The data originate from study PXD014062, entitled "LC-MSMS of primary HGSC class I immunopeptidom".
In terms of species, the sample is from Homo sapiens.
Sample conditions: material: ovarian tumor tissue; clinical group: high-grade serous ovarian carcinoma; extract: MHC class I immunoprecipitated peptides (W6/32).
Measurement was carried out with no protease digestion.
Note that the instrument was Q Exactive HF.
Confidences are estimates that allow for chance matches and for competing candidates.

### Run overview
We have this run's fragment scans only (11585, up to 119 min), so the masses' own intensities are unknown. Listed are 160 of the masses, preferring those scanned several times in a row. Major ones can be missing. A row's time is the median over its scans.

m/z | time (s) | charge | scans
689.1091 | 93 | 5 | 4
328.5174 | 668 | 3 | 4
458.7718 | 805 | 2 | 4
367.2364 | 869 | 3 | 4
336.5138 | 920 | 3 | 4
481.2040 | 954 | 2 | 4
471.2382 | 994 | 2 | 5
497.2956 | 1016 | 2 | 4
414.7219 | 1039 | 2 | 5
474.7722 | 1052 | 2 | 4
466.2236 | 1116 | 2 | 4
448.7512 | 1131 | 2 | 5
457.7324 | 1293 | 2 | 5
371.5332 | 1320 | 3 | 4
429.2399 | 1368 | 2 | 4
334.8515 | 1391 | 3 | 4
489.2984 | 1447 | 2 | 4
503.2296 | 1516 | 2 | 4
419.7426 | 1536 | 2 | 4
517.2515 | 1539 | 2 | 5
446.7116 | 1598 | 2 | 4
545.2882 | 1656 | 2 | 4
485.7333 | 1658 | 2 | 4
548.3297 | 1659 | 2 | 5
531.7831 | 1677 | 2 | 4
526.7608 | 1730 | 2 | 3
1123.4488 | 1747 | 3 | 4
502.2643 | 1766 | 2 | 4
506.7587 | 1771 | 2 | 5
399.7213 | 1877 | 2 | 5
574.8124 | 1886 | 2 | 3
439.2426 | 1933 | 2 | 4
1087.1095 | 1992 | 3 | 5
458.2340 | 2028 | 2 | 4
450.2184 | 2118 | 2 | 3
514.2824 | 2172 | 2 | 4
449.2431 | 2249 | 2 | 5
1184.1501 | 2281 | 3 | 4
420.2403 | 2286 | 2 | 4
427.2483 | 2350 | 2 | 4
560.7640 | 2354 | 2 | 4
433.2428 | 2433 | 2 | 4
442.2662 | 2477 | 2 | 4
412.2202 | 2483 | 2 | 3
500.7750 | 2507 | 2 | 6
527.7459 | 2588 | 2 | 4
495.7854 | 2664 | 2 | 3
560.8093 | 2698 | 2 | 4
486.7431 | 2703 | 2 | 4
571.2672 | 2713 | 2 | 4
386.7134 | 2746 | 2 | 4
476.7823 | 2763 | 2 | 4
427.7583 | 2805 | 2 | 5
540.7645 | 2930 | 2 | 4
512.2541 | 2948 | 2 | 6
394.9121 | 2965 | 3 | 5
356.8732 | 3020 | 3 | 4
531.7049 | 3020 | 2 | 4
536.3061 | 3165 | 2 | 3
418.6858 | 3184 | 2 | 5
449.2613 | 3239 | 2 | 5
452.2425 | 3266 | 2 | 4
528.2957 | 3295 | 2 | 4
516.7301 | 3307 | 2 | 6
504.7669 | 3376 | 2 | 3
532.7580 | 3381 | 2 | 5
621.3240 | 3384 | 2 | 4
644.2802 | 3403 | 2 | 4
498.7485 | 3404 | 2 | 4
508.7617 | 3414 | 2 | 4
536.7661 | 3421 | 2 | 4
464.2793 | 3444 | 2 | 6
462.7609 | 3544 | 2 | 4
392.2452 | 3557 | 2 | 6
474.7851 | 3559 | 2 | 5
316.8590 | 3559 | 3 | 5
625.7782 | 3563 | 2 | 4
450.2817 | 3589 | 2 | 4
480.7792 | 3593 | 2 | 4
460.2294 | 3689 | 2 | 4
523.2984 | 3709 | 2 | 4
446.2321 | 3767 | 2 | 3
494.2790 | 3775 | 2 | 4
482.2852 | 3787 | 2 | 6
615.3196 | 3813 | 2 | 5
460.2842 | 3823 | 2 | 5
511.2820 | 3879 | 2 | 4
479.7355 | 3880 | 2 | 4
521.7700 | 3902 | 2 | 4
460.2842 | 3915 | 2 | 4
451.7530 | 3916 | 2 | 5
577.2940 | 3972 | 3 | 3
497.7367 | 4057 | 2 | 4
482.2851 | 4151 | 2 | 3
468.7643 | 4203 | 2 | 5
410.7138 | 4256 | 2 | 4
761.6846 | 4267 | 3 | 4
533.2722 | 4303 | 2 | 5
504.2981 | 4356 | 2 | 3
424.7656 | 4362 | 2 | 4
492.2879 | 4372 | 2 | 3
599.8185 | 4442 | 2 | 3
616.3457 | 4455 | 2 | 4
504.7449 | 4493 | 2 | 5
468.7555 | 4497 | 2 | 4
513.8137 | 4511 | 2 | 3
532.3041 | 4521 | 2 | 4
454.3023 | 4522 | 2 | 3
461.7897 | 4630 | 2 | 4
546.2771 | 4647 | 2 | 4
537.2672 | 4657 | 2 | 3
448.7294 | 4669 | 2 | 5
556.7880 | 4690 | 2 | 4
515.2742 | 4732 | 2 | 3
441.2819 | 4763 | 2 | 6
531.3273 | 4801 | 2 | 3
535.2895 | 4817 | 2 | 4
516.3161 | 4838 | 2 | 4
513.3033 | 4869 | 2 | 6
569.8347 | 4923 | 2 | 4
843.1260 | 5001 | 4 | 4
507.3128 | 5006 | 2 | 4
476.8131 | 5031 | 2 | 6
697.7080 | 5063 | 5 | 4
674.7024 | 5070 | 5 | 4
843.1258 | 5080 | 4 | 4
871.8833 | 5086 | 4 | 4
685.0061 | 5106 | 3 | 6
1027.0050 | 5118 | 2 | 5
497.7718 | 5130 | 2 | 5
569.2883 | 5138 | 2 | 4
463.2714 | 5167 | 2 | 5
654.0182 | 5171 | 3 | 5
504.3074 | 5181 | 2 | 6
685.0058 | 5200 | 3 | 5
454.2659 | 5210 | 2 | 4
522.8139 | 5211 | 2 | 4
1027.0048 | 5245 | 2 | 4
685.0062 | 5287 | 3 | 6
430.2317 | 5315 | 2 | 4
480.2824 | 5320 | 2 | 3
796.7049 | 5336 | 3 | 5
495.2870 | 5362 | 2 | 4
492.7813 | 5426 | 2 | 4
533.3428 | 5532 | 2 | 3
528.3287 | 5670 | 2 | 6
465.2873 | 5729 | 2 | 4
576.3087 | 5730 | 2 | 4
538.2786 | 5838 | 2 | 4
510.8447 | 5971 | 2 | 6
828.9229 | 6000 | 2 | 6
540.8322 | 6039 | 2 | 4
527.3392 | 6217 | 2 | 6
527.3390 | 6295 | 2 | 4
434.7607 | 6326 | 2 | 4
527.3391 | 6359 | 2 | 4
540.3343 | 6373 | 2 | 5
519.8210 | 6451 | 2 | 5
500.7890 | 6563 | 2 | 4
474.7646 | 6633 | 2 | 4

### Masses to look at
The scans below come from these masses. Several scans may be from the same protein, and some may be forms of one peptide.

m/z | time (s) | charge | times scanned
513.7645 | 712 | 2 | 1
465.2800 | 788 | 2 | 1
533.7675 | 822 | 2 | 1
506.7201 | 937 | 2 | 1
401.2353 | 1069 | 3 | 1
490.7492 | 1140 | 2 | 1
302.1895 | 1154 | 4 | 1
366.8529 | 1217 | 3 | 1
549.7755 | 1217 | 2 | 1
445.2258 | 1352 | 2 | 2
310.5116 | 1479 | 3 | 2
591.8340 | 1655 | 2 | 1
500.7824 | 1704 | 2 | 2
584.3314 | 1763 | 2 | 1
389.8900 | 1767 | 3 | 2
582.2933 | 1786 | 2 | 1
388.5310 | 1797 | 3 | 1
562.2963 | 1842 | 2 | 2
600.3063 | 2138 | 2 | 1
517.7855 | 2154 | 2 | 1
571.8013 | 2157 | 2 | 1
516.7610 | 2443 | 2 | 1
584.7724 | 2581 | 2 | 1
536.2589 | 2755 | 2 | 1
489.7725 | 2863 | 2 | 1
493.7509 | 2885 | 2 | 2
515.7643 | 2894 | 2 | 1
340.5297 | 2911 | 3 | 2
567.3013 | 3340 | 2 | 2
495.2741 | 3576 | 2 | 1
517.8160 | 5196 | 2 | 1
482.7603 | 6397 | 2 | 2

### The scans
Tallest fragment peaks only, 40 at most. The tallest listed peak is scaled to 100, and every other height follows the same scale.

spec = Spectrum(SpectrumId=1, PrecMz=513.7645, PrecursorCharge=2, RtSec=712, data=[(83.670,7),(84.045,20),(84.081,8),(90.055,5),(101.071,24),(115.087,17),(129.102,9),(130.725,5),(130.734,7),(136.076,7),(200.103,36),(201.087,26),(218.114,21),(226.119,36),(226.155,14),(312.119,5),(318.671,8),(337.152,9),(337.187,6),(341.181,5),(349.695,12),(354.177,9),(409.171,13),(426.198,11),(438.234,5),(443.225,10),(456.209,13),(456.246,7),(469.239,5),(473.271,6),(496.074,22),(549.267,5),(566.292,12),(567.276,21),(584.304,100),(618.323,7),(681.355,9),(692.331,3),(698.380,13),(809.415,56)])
Fragment assignments:
90.06 y1 +A
218.11 y2 +Q
443.23 y4 +PQ
226.16 b2 +KP
456.25 b4 +TE
584.30 b5 +Q
681.36 b6 +P
341.18 b6^2
809.42 b7 +Q
469.24 b8^2 +Q
200.10 y2-18
201.09 y2-17
426.20 y4-17
438.23 b4-18
566.29 b5-18
567.28 b5-17
226.12 internal QP
354.18 internal QPQ
456.21 internal PTEQ
84.05 immonium E-18
84.08 immonium K-17
101.07 immonium Q
Shortlist:
#1 KPTEQPQQA | 0.99
Protein: NFX1-type zinc finger-containing protein 1 (ZNFX1, Q9P2E3)

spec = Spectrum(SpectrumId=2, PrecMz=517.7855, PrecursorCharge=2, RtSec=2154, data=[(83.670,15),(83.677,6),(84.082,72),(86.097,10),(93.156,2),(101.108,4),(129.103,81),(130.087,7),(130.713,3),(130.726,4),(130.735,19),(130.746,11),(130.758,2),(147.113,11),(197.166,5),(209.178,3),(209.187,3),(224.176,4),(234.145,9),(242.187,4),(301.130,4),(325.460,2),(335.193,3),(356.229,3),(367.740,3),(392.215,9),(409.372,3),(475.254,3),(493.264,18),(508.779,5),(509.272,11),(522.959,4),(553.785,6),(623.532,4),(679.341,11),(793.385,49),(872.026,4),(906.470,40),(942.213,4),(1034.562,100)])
Fragment assignments:
147.11 y1 +K
234.15 y2 +S
335.19 y3 +T
392.22 y4 +G
493.26 y5 +T
679.34 y6 +W
793.39 y7 +N
906.47 y8 +L
242.19 b2 +KL
356.23 b3 +N
129.10 y1-18
130.09 y1-17
475.25 y5-18
224.18 b2-18
101.11 a1
508.78 p-18^2
509.27 p-17^2
1034.56 p
84.08 immonium K-17
86.10 immonium L/I
Shortlist:
#1 KLNWTGTSK | 0.99
Protein: Activator of 90 kDa heat shock protein ATPase homolog 1 (AHSA1, O95433)

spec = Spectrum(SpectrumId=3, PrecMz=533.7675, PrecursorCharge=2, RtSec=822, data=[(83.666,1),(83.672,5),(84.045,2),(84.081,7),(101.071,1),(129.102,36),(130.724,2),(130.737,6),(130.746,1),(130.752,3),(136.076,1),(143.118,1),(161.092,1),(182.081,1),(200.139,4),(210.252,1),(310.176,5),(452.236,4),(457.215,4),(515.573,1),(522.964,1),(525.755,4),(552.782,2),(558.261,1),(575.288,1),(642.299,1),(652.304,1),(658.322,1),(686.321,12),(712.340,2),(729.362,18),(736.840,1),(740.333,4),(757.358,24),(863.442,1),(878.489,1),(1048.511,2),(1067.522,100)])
Fragment assignments:
182.08 y1 +Y
310.18 y2 +K
457.22 b4
558.26 b5 +T
686.32 b6 +Q
757.36 b7 +A
740.33 b7-17
658.32 a6
729.36 a7
84.05 immonium Q-17
84.08 immonium K-17
101.07 immonium Q
136.08 immonium Y
Shortlist:
#1 RQGDTQAKY | 0.99
Protein: Hepatocyte growth factor-regulated tyrosine kinase substrate (HGS, O14964)

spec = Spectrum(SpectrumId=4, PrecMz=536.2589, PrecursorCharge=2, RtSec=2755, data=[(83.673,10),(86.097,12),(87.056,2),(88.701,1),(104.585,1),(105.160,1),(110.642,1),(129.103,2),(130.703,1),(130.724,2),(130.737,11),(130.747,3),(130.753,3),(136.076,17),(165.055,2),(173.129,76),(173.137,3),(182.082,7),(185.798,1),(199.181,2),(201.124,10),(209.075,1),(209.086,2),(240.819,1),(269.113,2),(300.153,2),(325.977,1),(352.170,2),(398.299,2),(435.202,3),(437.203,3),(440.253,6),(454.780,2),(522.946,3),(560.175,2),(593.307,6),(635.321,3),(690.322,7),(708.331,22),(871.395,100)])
Fragment assignments:
182.08 y1 +Y
269.11 y2 +S
437.20 y4 +PA
593.31 y5 +R
708.33 y6 +D
871.40 y7 +Y
201.12 b2 +SL
635.32 b5 +YDR
690.32 y6-18
173.13 a2
435.20 internal YDR
86.10 immonium L/I
136.08 immonium Y
Shortlist:
#1 SLYDRPASY | 0.99
Protein: Platelet-derived growth factor receptor alpha (PDGFRA, P16234)

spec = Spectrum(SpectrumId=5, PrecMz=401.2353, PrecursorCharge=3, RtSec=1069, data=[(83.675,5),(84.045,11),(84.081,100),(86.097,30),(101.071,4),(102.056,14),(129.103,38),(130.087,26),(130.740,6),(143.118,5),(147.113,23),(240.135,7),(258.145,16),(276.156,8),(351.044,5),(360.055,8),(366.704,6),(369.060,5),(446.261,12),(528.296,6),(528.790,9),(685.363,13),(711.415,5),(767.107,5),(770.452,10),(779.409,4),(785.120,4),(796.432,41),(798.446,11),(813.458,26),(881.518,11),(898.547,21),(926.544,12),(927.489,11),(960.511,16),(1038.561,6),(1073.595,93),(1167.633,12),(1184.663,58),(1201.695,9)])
Fragment assignments:
147.11 y1 +K
276.16 y2 +E
446.26 y4 +GI
960.51 y8
1073.60 y9 +L
813.46 b7
926.54 b8 +I
528.30 b9^2 +E
129.10 y1-18
130.09 y1-17
258.15 y2-18
528.79 y9-17^2
796.43 b7-17
1038.56 b9-17
898.55 a8
1201.70 p
84.05 immonium E-18
84.08 immonium K-17
86.10 immonium L/I
101.07 immonium Q
102.06 immonium E
Shortlist:
#1 KLRETQGIEK | 0.98
Protein: Catenin delta-1 (CTNND1, O60716)

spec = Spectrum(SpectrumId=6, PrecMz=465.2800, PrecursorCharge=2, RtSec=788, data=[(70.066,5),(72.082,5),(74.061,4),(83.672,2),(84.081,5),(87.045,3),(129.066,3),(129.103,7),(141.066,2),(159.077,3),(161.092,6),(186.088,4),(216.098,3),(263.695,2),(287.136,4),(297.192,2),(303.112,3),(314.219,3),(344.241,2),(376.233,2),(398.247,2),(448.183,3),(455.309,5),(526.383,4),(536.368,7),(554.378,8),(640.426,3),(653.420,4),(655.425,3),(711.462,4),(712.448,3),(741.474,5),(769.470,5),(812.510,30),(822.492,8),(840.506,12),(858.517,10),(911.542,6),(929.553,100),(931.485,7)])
Fragment assignments:
161.09 y2 +AA
455.31 b4
554.38 b5 +V
655.43 b6 +T
712.45 b7 +G
769.47 b8 +G
840.51 b9 +A
536.37 b5-18
376.23 b8-18^2
822.49 b9-18
526.38 a5
741.47 a8
812.51 a9
929.55 p
186.09 internal GGA
216.10 internal TGG
287.14 internal TGGA
72.08 immonium V
74.06 immonium T
84.08 immonium K-17
Shortlist:
#1 RVAKVTGGAA | 0.99
Protein: Large ribosomal subunit protein uL29 (RPL35, P42766)

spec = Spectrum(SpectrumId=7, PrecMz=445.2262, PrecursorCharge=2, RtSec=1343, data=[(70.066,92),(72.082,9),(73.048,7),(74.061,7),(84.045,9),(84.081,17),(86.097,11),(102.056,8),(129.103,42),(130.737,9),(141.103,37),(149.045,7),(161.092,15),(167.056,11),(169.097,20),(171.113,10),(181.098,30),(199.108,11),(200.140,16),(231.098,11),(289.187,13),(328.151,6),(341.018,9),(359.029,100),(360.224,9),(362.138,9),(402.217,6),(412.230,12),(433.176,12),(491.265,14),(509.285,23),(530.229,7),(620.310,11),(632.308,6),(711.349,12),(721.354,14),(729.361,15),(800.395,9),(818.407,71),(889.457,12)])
Fragment assignments:
161.09 y2 +AA
289.19 y3 +K
360.22 y4 +A
491.27 y5 +M
620.31 y6 +E
721.35 y7 +T
818.41 y8 +P
169.10 b2 +AP
530.23 b5 +TEM
729.36 b7 +AK
800.40 b8 +A
711.35 b7-18
141.10 a2
171.11 internal PT-28
181.10 internal PT-18
199.11 internal PT
200.14 internal AK
231.10 internal TE
328.15 internal PTE
362.14 internal TEM
402.22 internal MAKA
433.18 internal TEMA
70.07 immonium P
74.06 immonium T
84.05 immonium E-18
84.08 immonium K-17
102.06 immonium E
Shortlist:
#1 APTEMAKAA | 0.99
Protein: Splicing factor, arginine/serine-rich 19 (SCAF1, Q9H7N4)

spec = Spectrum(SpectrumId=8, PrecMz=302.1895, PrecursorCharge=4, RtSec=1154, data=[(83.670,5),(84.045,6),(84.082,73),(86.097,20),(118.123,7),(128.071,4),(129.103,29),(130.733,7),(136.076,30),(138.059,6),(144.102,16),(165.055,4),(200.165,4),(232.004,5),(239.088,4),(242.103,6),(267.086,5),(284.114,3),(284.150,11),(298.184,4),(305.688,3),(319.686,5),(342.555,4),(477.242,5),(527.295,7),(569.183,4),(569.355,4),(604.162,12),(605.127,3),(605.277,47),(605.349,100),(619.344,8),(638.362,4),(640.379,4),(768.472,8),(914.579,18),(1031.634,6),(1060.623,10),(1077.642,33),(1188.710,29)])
Fragment assignments:
1077.64 y8
768.47 b6
1060.62 y8-17
638.36 b5-17
319.69 b5-17^2
84.05 immonium E-18
84.08 immonium K-17
86.10 immonium L/I
136.08 immonium Y
Shortlist:
#1 KIREQIKKY | 0.90
Protein: Eukaryotic translation initiation factor 5 (EIF5, P55010)

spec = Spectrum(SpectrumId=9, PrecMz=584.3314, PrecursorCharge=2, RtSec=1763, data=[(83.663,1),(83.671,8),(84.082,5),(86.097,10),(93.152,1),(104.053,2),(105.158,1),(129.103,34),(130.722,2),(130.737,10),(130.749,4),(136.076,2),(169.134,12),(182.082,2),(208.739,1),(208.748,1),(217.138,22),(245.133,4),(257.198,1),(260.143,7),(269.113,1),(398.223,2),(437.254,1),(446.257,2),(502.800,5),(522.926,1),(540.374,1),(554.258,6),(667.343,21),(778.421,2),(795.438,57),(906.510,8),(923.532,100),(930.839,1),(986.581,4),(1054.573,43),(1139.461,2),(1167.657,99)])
Fragment assignments:
182.08 y1 +Y
269.11 y2 +S
554.26 y4 +RE
667.34 y5 +I
795.44 y6 +K
398.22 y6^2
923.53 y7 +K
1054.57 y8 +M
245.13 b2 +IM
986.58 b8
906.51 y7-17
217.14 a2
1167.66 p
257.20 internal KK
260.14 internal MK
84.08 immonium K-17
86.10 immonium L/I
104.05 immonium M
136.08 immonium Y
Shortlist:
#1 IMKKIRESY | 0.99
Protein: Insulin-like growth factor 2 mRNA-binding protein 3 (IGF2BP3, O00425)

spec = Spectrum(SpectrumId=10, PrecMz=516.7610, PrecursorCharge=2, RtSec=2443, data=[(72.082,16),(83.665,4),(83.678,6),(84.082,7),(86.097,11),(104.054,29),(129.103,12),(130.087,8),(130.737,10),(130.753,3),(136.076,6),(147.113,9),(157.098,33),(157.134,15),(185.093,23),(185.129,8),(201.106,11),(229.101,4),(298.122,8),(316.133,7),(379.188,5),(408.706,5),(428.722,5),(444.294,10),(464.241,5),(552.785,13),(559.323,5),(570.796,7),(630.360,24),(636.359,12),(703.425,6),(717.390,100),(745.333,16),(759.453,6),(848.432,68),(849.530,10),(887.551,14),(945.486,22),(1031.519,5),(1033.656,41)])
Fragment assignments:
444.29 y4
559.32 y5 +D
630.36 y6 +A
717.39 y7 +S
848.43 y8 +M
945.49 y9 +P
185.09 b2 +SP
316.13 b3 +M
745.33 b7
464.24 y9-18^2
298.12 b3-18
157.10 a2
201.11 internal PM-28
229.10 internal PM
72.08 immonium V
104.05 immonium M
Shortlist:
#1 SPMSADRVVA | 0.99
Protein: COUP transcription factor 2 (NR2F2, P24468) (or a close relative)

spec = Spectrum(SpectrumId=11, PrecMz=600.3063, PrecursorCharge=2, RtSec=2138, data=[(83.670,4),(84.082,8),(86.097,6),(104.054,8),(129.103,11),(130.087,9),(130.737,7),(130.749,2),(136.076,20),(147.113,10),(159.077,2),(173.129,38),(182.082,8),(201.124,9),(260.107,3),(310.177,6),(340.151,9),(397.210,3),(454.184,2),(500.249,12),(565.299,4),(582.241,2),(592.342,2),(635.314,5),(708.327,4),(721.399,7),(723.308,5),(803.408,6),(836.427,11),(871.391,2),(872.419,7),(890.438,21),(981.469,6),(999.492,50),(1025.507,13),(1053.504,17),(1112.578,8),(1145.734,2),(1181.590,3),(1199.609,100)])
Relative to scan 4, the neutral mass is about 128.09 Da heavier. Recurring here: scan 4's b2 and b5. Shifted by that mass: scan 4's y1 to 310.18 (y2 here), y2 to 397.21 (y3 here), y4 to 565.30 (y5 here), y5 to 721.40 (y6 here), y6 to 836.43 (y7 here).
Fragment assignments:
147.11 y1 +K
310.18 y2 +Y
397.21 y3 +S
565.30 y5 +PA
721.40 y6 +R
836.43 y7 +D
999.49 y8 +Y
500.25 y8^2
1112.58 y9 +L
201.12 b2 +SL
635.31 b5 +YDR
803.41 b7 +PA
890.44 b8 +S
1053.50 b9 +Y
129.10 y1-18
130.09 y1-17
173.13 a2
1025.51 a9
1199.61 p
159.08 internal AS
84.08 immonium K-17
86.10 immonium L/I
136.08 immonium Y
Shortlist:
#1 SLYDRPASYK | 0.99
Protein: Platelet-derived growth factor receptor alpha (PDGFRA, P16234)

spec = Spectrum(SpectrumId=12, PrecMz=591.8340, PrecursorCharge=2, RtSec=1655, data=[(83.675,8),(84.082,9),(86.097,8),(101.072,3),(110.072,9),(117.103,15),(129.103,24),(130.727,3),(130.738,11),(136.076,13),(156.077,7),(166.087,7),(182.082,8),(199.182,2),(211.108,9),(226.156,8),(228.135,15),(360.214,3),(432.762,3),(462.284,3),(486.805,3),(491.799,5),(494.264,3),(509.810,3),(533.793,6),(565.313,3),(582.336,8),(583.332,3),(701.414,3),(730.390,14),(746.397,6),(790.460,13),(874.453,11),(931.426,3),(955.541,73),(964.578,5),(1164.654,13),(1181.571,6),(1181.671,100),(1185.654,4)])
Fragment assignments:
166.09 y1 +F
494.26 y4 +KEA
730.39 y6 +HV
955.54 y8 +PK
228.14 b2 +VQ
533.79 y9-17^2
211.11 b2-17
462.28 internal PKHV
84.08 immonium K-17
101.07 immonium Q
110.07 immonium H
Shortlist:
#1 VQPKHVKEAF | 0.90
Protein: DNA replication licensing factor MCM6 (MCM6, Q14566)

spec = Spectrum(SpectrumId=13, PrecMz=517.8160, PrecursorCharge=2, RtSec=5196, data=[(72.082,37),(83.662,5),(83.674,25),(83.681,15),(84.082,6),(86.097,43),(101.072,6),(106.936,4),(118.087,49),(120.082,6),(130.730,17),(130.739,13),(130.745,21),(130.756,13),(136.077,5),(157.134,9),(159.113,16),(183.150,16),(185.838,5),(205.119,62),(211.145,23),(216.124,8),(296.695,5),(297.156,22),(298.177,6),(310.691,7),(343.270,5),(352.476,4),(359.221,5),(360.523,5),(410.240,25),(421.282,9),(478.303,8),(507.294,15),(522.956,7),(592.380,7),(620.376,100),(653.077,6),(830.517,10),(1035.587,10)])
Fragment assignments:
118.09 y1 +V
205.12 y2 +S
211.15 b2 +LP
410.24 b4 +AQ
507.29 b5 +P
620.38 b6 +L
830.52 b8 +PL
183.15 a2
592.38 a6
297.16 internal PAQ
298.18 internal PLS
421.28 internal PLPL
72.08 immonium V
86.10 immonium L/I
101.07 immonium Q
Shortlist:
#1 LPAQPLPLSV | 0.99
Protein: Neurogenic locus notch homolog protein 3 (NOTCH3, Q9UM47)

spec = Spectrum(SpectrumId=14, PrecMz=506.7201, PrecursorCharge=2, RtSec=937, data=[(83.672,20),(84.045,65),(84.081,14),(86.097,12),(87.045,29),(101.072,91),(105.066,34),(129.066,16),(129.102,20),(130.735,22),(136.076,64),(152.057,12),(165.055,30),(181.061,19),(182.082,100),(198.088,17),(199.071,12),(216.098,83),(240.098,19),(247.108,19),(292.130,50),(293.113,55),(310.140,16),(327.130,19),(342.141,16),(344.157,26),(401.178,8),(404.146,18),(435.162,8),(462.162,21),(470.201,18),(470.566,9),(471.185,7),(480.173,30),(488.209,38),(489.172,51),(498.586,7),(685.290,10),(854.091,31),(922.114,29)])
Fragment assignments:
182.08 y1 +Y
310.14 y2 +Q
216.10 b2 +SQ
344.16 b3 +Q
401.18 b4 +G
488.21 b5 +S
292.13 y2-18
293.11 y2-17
198.09 b2-18
199.07 b2-17
327.13 b3-17
470.20 b5-18
471.19 b5-17
685.29 b7-18
84.05 immonium Q-17
101.07 immonium Q
136.08 immonium Y
Shortlist:
#1 SQQGSSQQY | 0.99
Protein: Calcium-responsive transactivator (SS18L1, O75177)

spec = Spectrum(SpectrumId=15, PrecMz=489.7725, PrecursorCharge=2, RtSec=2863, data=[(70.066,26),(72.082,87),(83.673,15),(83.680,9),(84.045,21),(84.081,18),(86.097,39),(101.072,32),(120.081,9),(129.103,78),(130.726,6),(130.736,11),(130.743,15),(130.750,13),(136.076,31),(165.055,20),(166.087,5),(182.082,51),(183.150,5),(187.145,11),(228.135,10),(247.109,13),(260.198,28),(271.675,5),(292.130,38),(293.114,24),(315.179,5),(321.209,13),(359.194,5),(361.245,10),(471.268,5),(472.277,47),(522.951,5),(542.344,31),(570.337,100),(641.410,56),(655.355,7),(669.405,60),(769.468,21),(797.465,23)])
Fragment assignments:
182.08 y1 +Y
315.18 b3 +GTR
471.27 b5 +VG
570.34 b6 +V
669.41 b7 +V
797.47 b8 +Q
292.13 y2-18
293.11 y2-17
542.34 a6
641.41 a7
769.47 a8
72.08 immonium V
84.05 immonium Q-17
101.07 immonium Q
136.08 immonium Y
Shortlist:
#1 GTRVGVVQY | 0.99
Protein: Collagen alpha-2(VI) chain (COL6A2, P12110)

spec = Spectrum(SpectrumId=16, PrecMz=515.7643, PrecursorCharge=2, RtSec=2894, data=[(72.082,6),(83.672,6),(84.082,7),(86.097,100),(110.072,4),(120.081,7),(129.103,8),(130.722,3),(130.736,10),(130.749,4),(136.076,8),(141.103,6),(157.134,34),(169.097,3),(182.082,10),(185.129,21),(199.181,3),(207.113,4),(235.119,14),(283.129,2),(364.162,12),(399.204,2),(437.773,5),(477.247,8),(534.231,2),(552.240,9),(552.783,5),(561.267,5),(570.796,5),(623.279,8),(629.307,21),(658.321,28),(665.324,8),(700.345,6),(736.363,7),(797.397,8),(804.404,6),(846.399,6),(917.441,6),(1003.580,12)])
Fragment assignments:
182.08 y1 +Y
561.27 y4 +HEL
658.32 y5 +P
846.40 y7 +ST
917.44 y8 +A
185.13 b2 +IA
736.36 b7
157.13 a2
235.12 internal PH
364.16 internal PHE
477.25 internal PHEL
86.10 immonium L/I
110.07 immonium H
136.08 immonium Y
Shortlist:
#1 IASTPHELY | 0.99
Protein: Collagen alpha-2(VI) chain (COL6A2, P12110)

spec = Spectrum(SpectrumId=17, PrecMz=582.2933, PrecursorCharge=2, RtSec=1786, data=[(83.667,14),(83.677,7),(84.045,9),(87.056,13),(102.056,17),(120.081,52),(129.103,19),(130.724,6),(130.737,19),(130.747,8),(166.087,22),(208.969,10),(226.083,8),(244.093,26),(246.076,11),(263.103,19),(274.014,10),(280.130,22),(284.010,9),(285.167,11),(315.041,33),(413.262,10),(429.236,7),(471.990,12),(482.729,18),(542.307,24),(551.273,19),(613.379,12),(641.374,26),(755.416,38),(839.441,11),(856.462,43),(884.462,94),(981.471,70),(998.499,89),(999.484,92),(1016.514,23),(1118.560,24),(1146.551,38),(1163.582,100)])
Fragment assignments:
166.09 y1 +F
280.13 y2 +N
285.17 b2 +RQ
413.26 b3 +K
542.31 b4 +E
641.37 b5 +V
755.42 b6 +N
884.46 b7 +E
998.50 b8 +N
263.10 y2-17
981.47 b8-17
613.38 a5
856.46 a7
1163.58 p
226.08 internal NE-18
244.09 internal NE
84.05 immonium E-18
87.06 immonium N
102.06 immonium E
120.08 immonium F
Shortlist:
#1 RQKEVNENF | 0.99
Protein: NADH dehydrogenase [ubiquinone] iron-sulfur protein 6, mitochondrial (NDUFS6, O75380)

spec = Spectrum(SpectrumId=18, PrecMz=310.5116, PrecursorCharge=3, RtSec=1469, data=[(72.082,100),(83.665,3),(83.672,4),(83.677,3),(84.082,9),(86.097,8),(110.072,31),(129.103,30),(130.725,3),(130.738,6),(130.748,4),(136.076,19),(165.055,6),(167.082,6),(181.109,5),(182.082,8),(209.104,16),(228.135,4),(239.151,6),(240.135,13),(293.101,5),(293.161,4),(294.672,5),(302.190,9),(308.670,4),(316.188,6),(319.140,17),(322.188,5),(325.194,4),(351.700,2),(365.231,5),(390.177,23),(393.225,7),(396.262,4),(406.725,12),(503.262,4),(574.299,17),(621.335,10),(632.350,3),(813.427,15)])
Fragment assignments:
182.08 y1 +Y
319.14 y2 +H
390.18 y3 +A
503.26 y4 +I
574.30 y5 +A
351.70 y6^2 +K
228.14 b2 +VQ
813.43 y7-17
181.11 internal AH-28
209.10 internal AH
322.19 internal IAH
393.23 internal AIAH
72.08 immonium V
84.08 immonium K-17
86.10 immonium L/I
110.07 immonium H
136.08 immonium Y
Shortlist:
#1 VQKAIAHY | 0.99
Protein: Guanylate-binding protein 5 (GBP5, Q96PP8) (or a close relative)

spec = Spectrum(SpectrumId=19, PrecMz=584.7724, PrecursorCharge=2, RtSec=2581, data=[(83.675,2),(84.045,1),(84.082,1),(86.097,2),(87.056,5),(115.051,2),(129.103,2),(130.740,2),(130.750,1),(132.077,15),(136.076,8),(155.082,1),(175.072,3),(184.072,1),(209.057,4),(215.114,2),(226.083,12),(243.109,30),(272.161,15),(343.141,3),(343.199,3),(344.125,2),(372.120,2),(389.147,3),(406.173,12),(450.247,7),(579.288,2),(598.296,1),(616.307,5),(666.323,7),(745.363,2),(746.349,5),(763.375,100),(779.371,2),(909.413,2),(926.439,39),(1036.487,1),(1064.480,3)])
Fragment assignments:
450.25 y3 +QRF
579.29 y4 +E
666.32 y5 +S
763.38 y6 +P
926.44 y7 +Y
243.11 b2 +NQ
406.17 b3 +Y
745.36 y6-18
746.35 y6-17
909.41 y7-17
1036.49 y8-18
226.08 b2-17
389.15 b3-17
87.06 a1
215.11 a2
598.30 internal PSEQR
84.05 immonium E-18
136.08 immonium Y
Shortlist:
#1 NQYPSEQRF | 0.99
Protein: ETS translocation variant 5 (ETV5, P41161)

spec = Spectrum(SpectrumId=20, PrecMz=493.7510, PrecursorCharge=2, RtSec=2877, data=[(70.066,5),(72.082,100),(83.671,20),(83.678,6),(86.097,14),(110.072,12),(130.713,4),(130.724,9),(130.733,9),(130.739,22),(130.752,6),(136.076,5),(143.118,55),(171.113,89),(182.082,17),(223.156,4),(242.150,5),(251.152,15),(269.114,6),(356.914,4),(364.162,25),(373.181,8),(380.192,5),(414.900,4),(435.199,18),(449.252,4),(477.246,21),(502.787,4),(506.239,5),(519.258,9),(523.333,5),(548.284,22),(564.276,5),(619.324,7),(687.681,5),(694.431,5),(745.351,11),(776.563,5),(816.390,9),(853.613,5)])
Fragment assignments:
182.08 y1 +Y
269.11 y2 +S
519.26 y4 +HI
745.35 y6 +PE
373.18 y6^2
816.39 y7 +A
171.11 b2 +VA
242.15 b3 +A
143.12 a2
223.16 internal HI-28
251.15 internal HI
364.16 internal PEH
380.19 internal EHI
435.20 internal APEH
477.25 internal PEHI
564.28 internal PEHIS
70.07 immonium P
72.08 immonium V
86.10 immonium L/I
110.07 immonium H
136.08 immonium Y
Shortlist:
#1 VAAPEHISY | 0.80
Protein: Uroplakin-3b-like protein 1 (UPK3BL1, B0FP48), if the peptide is right

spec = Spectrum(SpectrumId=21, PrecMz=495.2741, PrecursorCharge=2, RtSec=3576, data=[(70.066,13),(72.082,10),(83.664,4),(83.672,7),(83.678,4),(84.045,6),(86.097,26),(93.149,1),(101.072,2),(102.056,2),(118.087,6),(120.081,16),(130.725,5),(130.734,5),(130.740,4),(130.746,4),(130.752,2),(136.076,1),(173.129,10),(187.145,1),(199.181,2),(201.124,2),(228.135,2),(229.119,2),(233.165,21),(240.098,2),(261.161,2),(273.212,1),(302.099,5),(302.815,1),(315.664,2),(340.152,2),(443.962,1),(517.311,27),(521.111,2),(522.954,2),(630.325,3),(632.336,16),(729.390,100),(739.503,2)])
Fragment assignments: nothing assigned
Shortlist: unassigned

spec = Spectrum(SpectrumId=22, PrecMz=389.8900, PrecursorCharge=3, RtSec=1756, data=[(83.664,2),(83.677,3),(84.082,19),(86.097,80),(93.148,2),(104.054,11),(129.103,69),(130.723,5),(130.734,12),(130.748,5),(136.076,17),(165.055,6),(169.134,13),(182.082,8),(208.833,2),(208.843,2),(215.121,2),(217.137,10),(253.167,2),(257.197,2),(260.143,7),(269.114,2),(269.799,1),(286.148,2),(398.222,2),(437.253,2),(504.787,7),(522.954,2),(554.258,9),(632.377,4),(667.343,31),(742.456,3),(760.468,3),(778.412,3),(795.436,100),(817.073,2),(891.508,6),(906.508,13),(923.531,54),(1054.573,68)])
Same neutral mass as scan 9, at another charge and at about the same time. The peaks in common include that scan's y1, y2, y4, y5, y6, y6^2, y7 and y8.
Fragment assignments:
182.08 y1 +Y
269.11 y2 +S
554.26 y4 +RE
667.34 y5 +I
795.44 y6 +K
398.22 y6^2
923.53 y7 +K
1054.57 y8 +M
778.41 y6-17
906.51 y7-17
217.14 a2
257.20 internal KK
260.14 internal MK
84.08 immonium K-17
86.10 immonium L/I
104.05 immonium M
136.08 immonium Y
Shortlist:
#1 IMKKIRESY | 0.99
Protein: Insulin-like growth factor 2 mRNA-binding protein 3 (IGF2BP3, O00425)

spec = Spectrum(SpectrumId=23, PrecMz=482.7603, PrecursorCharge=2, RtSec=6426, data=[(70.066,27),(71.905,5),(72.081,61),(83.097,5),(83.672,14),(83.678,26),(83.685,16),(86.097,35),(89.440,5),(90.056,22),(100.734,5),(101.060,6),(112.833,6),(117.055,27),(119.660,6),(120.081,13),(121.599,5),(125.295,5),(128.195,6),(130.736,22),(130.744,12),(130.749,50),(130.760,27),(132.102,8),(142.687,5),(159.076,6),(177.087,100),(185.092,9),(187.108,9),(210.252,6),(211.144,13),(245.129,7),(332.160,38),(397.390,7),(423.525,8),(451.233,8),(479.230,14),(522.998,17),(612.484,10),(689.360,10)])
Fragment assignments:
90.06 y1 +A
177.09 y2 +S
185.09 b2 +SP
332.16 b3 +F
479.23 b4 +F
689.36 b6 +PL
159.08 y2-18
451.23 a4
187.11 internal VS
211.14 internal PL
245.13 internal PF
70.07 immonium P
72.08 immonium V
86.10 immonium L/I
120.08 immonium F
Shortlist:
#1 SPFFPLVSA | 0.99
Protein: Testis-expressed protein 10 (TEX10, Q9NXF1)

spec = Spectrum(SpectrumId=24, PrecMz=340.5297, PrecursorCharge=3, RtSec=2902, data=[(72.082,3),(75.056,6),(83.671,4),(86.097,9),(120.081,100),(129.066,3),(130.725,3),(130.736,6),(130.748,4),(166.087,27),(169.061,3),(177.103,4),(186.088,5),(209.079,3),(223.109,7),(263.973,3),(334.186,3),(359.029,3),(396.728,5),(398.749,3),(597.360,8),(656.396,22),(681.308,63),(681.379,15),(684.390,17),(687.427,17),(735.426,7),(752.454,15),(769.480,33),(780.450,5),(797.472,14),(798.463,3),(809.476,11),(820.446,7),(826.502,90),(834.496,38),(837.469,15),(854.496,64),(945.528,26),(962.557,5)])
Fragment assignments:
166.09 y1 +F
223.11 y2 +G
735.43 y6
834.50 y7 +V
962.56 y8 +Q
186.09 b2 +GQ
597.36 b5 +VRR
684.39 b6 +S
797.47 b7 +L
854.50 b8 +G
945.53 y8-17
169.06 b2-17
334.19 b6-17^2
780.45 b7-17
837.47 b8-17
656.40 a6
769.48 a7
826.50 a8
72.08 immonium V
86.10 immonium L/I
120.08 immonium F
Shortlist:
#1 GQVRRSLGF | 0.99
Protein: Complement C1q subcomponent subunit A (C1QA, P02745)

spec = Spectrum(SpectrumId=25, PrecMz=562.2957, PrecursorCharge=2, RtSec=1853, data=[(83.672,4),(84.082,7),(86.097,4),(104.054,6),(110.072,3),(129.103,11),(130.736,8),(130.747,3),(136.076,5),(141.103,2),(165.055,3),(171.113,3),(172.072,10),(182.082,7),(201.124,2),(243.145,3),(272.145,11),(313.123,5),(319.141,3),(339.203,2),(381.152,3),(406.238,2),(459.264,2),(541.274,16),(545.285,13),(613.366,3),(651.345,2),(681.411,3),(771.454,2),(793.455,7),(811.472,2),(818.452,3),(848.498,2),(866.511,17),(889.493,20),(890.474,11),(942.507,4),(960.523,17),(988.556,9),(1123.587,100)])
Fragment assignments:
182.08 y1 +Y
313.12 y2 +M
613.37 b5
811.47 b7 +PT
406.24 b7^2
942.51 b8 +M
793.46 b7-18
1123.59 p
84.08 immonium K-17
104.05 immonium M
136.08 immonium Y
Shortlist:
#1 KVKQEPTMY | 0.90
Protein: ETS translocation variant 5 (ETV5, P41161)

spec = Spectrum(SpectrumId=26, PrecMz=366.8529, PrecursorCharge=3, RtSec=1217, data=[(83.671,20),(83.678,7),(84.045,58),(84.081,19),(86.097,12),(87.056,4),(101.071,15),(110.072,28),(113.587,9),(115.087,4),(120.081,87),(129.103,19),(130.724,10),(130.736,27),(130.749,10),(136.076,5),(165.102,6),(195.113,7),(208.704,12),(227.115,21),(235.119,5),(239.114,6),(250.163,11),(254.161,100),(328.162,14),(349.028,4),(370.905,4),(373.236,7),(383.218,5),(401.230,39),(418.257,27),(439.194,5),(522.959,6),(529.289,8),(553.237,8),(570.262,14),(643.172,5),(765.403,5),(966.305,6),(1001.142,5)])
Fragment assignments:
227.12 y2 +HA
328.16 y3 +T
570.26 y5 +NQ
254.16 b2 +RP
401.23 b3 +F
529.29 b4 +Q
439.19 y4-17
553.24 y5-17
383.22 b3-18
373.24 a3
239.11 internal TH
84.05 immonium Q-17
87.06 immonium N
101.07 immonium Q
110.07 immonium H
120.08 immonium F
Shortlist:
#1 RPFQNQTHA | 0.99
Protein: Mitogen-activated protein kinase 8 (MAPK8, P45983) (or a close relative)

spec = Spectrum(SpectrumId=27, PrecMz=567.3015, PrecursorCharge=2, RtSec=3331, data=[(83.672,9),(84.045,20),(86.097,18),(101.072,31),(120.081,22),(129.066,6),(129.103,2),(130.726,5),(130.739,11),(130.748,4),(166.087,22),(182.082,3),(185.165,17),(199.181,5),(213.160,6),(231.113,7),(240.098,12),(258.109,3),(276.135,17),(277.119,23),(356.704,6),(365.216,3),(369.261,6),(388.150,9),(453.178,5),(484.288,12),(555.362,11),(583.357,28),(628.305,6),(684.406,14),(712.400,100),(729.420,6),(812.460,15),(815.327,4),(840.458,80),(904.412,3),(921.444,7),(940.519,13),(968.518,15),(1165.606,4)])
Fragment assignments:
166.09 y1 +F
921.44 y7
213.16 b2 +VI
369.26 b3 +R
484.29 b4 +D
583.36 b5 +V
712.40 b6 +E
356.70 b6^2
840.46 b7 +Q
968.52 b8 +Q
276.14 y2-18
277.12 y2-17
904.41 y7-17
185.17 a2
555.36 a5
684.41 a6
812.46 a7
940.52 a8
240.10 internal EQ-18
258.11 internal EQ
84.05 immonium E-18
86.10 immonium L/I
101.07 immonium Q
120.08 immonium F
Shortlist:
#1 VIRDVEQQF | 0.99
Protein: DNA replication licensing factor MCM6 (MCM6, Q14566)

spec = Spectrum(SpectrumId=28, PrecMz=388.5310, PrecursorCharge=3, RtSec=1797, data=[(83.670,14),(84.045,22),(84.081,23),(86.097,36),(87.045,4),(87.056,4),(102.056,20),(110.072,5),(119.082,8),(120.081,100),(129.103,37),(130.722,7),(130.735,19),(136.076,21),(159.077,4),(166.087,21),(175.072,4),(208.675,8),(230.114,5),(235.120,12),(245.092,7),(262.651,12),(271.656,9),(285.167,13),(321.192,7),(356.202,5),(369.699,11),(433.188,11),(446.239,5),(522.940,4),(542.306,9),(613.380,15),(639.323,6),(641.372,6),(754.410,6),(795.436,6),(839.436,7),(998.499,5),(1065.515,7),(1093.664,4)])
Same neutral mass as scan 17, in a different charge state and at about the same time. Recurring here: that scan's b2, b4, b5, b8 and y1.
Fragment assignments:
166.09 y1 +F
285.17 b2 +RQ
542.31 b4 +KE
271.66 b4^2
641.37 b5 +V
321.19 b5^2
998.50 b8 +NEN
262.65 b4-18^2
369.70 b6-17^2
613.38 a5
84.05 immonium E-18
84.08 immonium K-17
87.06 immonium N
102.06 immonium E
120.08 immonium F
Shortlist:
#1 RQKEVNENF | 0.98
Protein: NADH dehydrogenase [ubiquinone] iron-sulfur protein 6, mitochondrial (NDUFS6, O75380)

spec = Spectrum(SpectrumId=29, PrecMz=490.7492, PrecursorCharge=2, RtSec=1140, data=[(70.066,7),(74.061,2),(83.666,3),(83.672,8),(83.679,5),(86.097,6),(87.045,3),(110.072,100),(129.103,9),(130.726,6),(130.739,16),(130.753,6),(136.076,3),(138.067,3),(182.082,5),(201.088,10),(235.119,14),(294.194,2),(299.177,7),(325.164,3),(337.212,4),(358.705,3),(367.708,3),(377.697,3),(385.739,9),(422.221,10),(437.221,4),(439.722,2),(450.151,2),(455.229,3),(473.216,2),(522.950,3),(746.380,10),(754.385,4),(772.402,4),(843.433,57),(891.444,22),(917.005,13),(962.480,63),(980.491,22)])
Fragment assignments:
746.38 y7
843.43 y8 +P
422.22 y8^2
235.12 b2 +HP
325.16 b6^2
891.44 b8 +IE
201.09 y2-18
437.22 b8-18^2
980.49 p
70.07 immonium P
86.10 immonium L/I
110.07 immonium H
Shortlist:
#1 HPGRNSIEA | 0.80
Protein: Periplakin (PPL, O60437), if the peptide is right

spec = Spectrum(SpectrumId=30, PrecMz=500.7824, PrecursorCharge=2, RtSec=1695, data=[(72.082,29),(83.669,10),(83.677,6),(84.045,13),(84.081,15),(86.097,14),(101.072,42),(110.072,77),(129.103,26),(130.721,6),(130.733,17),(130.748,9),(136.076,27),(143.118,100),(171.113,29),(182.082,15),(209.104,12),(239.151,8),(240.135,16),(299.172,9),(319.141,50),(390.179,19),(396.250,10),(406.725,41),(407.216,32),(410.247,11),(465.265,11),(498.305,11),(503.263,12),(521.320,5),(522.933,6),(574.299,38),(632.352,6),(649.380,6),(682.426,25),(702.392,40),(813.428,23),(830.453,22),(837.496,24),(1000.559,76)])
Relative to scan 18, this peptide measures about 71.04 Da heavier. Recurring here: scan 18's y1, y2, y3, y4 and y5. Shifted by that mass: that scan's b2 to 299.17 (b3 here).
Fragment assignments:
182.08 y1 +Y
319.14 y2 +H
390.18 y3 +A
503.26 y4 +I
574.30 y5 +A
702.39 y6 +K
830.45 y7 +Q
465.27 y8^2 +V
171.11 b2 +AV
299.17 b3 +Q
498.31 b5 +KA
682.43 b7 +IA
410.25 b8^2 +H
813.43 y7-17
407.22 y7-17^2
143.12 a2
1000.56 p
209.10 internal AH
72.08 immonium V
84.05 immonium Q-17
84.08 immonium K-17
86.10 immonium L/I
101.07 immonium Q
110.07 immonium H
136.08 immonium Y
Shortlist:
#1 AVQKAIAHY | 0.99
Protein: Guanylate-binding protein 5 (GBP5, Q96PP8) (or a close relative)

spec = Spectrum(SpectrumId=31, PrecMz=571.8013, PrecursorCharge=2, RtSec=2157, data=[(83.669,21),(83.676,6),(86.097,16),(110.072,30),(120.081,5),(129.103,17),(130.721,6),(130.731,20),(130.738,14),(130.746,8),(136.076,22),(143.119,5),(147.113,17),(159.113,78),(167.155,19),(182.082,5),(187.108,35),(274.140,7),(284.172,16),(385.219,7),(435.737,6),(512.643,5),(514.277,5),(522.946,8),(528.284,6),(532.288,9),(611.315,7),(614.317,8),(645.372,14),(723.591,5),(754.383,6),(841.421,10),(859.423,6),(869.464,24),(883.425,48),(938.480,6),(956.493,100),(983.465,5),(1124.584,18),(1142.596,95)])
Fragment assignments:
147.11 y1 +K
284.17 y2 +H
385.22 y3 +T
532.29 y4 +F
645.37 y5 +L
869.46 y7 +SH
956.49 y8 +S
528.28 y9^2 +V
187.11 b2 +SV
274.14 b3 +S
611.32 b6 +SHL
859.42 b8 +FT
129.10 y1-18
514.28 y4-18
938.48 y8-18
841.42 b8-18
159.11 a2
1142.60 p
86.10 immonium L/I
110.07 immonium H
120.08 immonium F
Shortlist:
#1 SVSSHLFTHK | 0.99
Protein: Zinc finger protein 697 (ZNF697, Q5TEC3)

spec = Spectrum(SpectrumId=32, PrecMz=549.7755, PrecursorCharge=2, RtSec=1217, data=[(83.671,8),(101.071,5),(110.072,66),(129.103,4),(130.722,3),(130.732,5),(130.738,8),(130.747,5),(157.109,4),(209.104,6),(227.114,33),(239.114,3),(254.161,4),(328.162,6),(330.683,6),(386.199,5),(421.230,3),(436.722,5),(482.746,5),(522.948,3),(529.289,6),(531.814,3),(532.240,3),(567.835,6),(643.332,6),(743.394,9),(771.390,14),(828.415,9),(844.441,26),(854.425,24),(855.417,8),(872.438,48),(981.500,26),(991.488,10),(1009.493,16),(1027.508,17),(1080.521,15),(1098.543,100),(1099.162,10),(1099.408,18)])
The same neutral mass as scan 26, at another charge and at about the same time. Shared peaks include scan 26's b2, b4, y2 and y3.
Fragment assignments:
227.11 y2 +HA
328.16 y3 +T
254.16 b2 +RP
529.29 b4 +FQ
643.33 b5 +N
771.39 b6 +Q
386.20 b6^2
872.44 b7 +T
436.72 b7^2
1009.49 b8 +H
209.10 y2-18
854.43 b7-18
855.42 b7-17
991.49 b8-18
743.39 a6
844.44 a7
981.50 a8
1098.54 p
239.11 internal TH
101.07 immonium Q
110.07 immonium H
Shortlist:
#1 RPFQNQTHA | 0.99
Protein: Mitogen-activated protein kinase 8 (MAPK8, P45983) (or a close relative)

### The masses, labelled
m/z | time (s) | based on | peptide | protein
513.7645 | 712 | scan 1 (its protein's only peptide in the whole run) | KPTEQPQQA | ZNFX1 (rests on one peptide)
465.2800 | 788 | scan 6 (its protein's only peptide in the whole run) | RVAKVTGGAA | RPL35 (rests on one peptide)
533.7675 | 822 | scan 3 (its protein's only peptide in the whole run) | RQGDTQAKY | HGS (rests on one peptide)
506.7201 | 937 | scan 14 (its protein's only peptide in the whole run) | SQQGSSQQY | SS18L1 (rests on one peptide)
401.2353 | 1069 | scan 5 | KLRETQGIEK | CTNND1
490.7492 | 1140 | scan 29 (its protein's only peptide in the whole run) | HPGRNSIEA (uncertain) | PPL, if the peptide is right (rests on one peptide)
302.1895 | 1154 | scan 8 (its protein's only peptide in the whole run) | KIREQIKKY | EIF5 (rests on one peptide)
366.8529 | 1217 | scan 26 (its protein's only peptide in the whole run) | RPFQNQTHA | MAPK8 (or a close relative) (rests on one peptide)
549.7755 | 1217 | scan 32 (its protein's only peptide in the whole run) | RPFQNQTHA | MAPK8 (or a close relative) (rests on one peptide)
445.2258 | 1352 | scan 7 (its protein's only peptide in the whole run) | APTEMAKAA | SCAF1 (rests on one peptide)
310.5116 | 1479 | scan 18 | VQKAIAHY | GBP5 (or a close relative)
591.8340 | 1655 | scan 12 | VQPKHVKEAF | MCM6
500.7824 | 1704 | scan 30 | AVQKAIAHY | GBP5 (or a close relative)
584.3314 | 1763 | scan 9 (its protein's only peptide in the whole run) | IMKKIRESY | IGF2BP3 (rests on one peptide)
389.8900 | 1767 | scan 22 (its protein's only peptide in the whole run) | IMKKIRESY | IGF2BP3 (rests on one peptide)
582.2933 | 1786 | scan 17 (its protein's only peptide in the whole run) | RQKEVNENF | NDUFS6 (rests on one peptide)
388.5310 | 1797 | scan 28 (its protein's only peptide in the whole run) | RQKEVNENF | NDUFS6 (rests on one peptide)
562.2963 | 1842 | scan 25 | KVKQEPTMY | ETV5
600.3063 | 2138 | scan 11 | SLYDRPASYK | PDGFRA
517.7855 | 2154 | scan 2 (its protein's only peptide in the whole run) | KLNWTGTSK | AHSA1 (rests on one peptide)
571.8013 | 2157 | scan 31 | SVSSHLFTHK | ZNF697
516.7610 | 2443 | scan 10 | SPMSADRVVA | NR2F2 (or a close relative)
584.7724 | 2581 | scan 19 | NQYPSEQRF | ETV5
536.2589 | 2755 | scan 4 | SLYDRPASY | PDGFRA
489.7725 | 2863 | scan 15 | GTRVGVVQY | COL6A2
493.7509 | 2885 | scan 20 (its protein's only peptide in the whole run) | VAAPEHISY (uncertain) | UPK3BL1, if the peptide is right (rests on one peptide)
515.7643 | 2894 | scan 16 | IASTPHELY | COL6A2
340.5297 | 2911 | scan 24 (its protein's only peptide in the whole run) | GQVRRSLGF | C1QA (rests on one peptide)
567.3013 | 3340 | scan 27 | VIRDVEQQF | MCM6
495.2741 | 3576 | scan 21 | no label | -
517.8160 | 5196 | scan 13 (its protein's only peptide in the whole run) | LPAQPLPLSV | NOTCH3 (rests on one peptide)
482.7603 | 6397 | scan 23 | SPFFPLVSA | TEX10

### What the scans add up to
- Scans 4 and 11: 2 peptides of Platelet-derived growth factor receptor alpha (PDGFRA, P16234). These scans cover residues 760-769 of its 1089 residues.
- Scans 12 and 27: 2 peptides of DNA replication licensing factor MCM6 (MCM6, Q14566). These scans cover residues 164-172 and 640-649 of its 821 residues.
- Scans 15 and 16: 2 peptides of Collagen alpha-2(VI) chain (COL6A2, P12110). These scans cover residues 204-212 and 657-665 of its 1019 residues.
- Scans 18 and 30: 2 peptides of Guanylate-binding protein 5 (GBP5, Q96PP8). These scans cover residues 325-333 of its 586 residues. Each could also come from a close relative.
- Scans 19 and 25: 2 peptides of ETS translocation variant 5 (ETV5, P41161). These scans cover residues 210-218 and 348-356 of its 510 residues.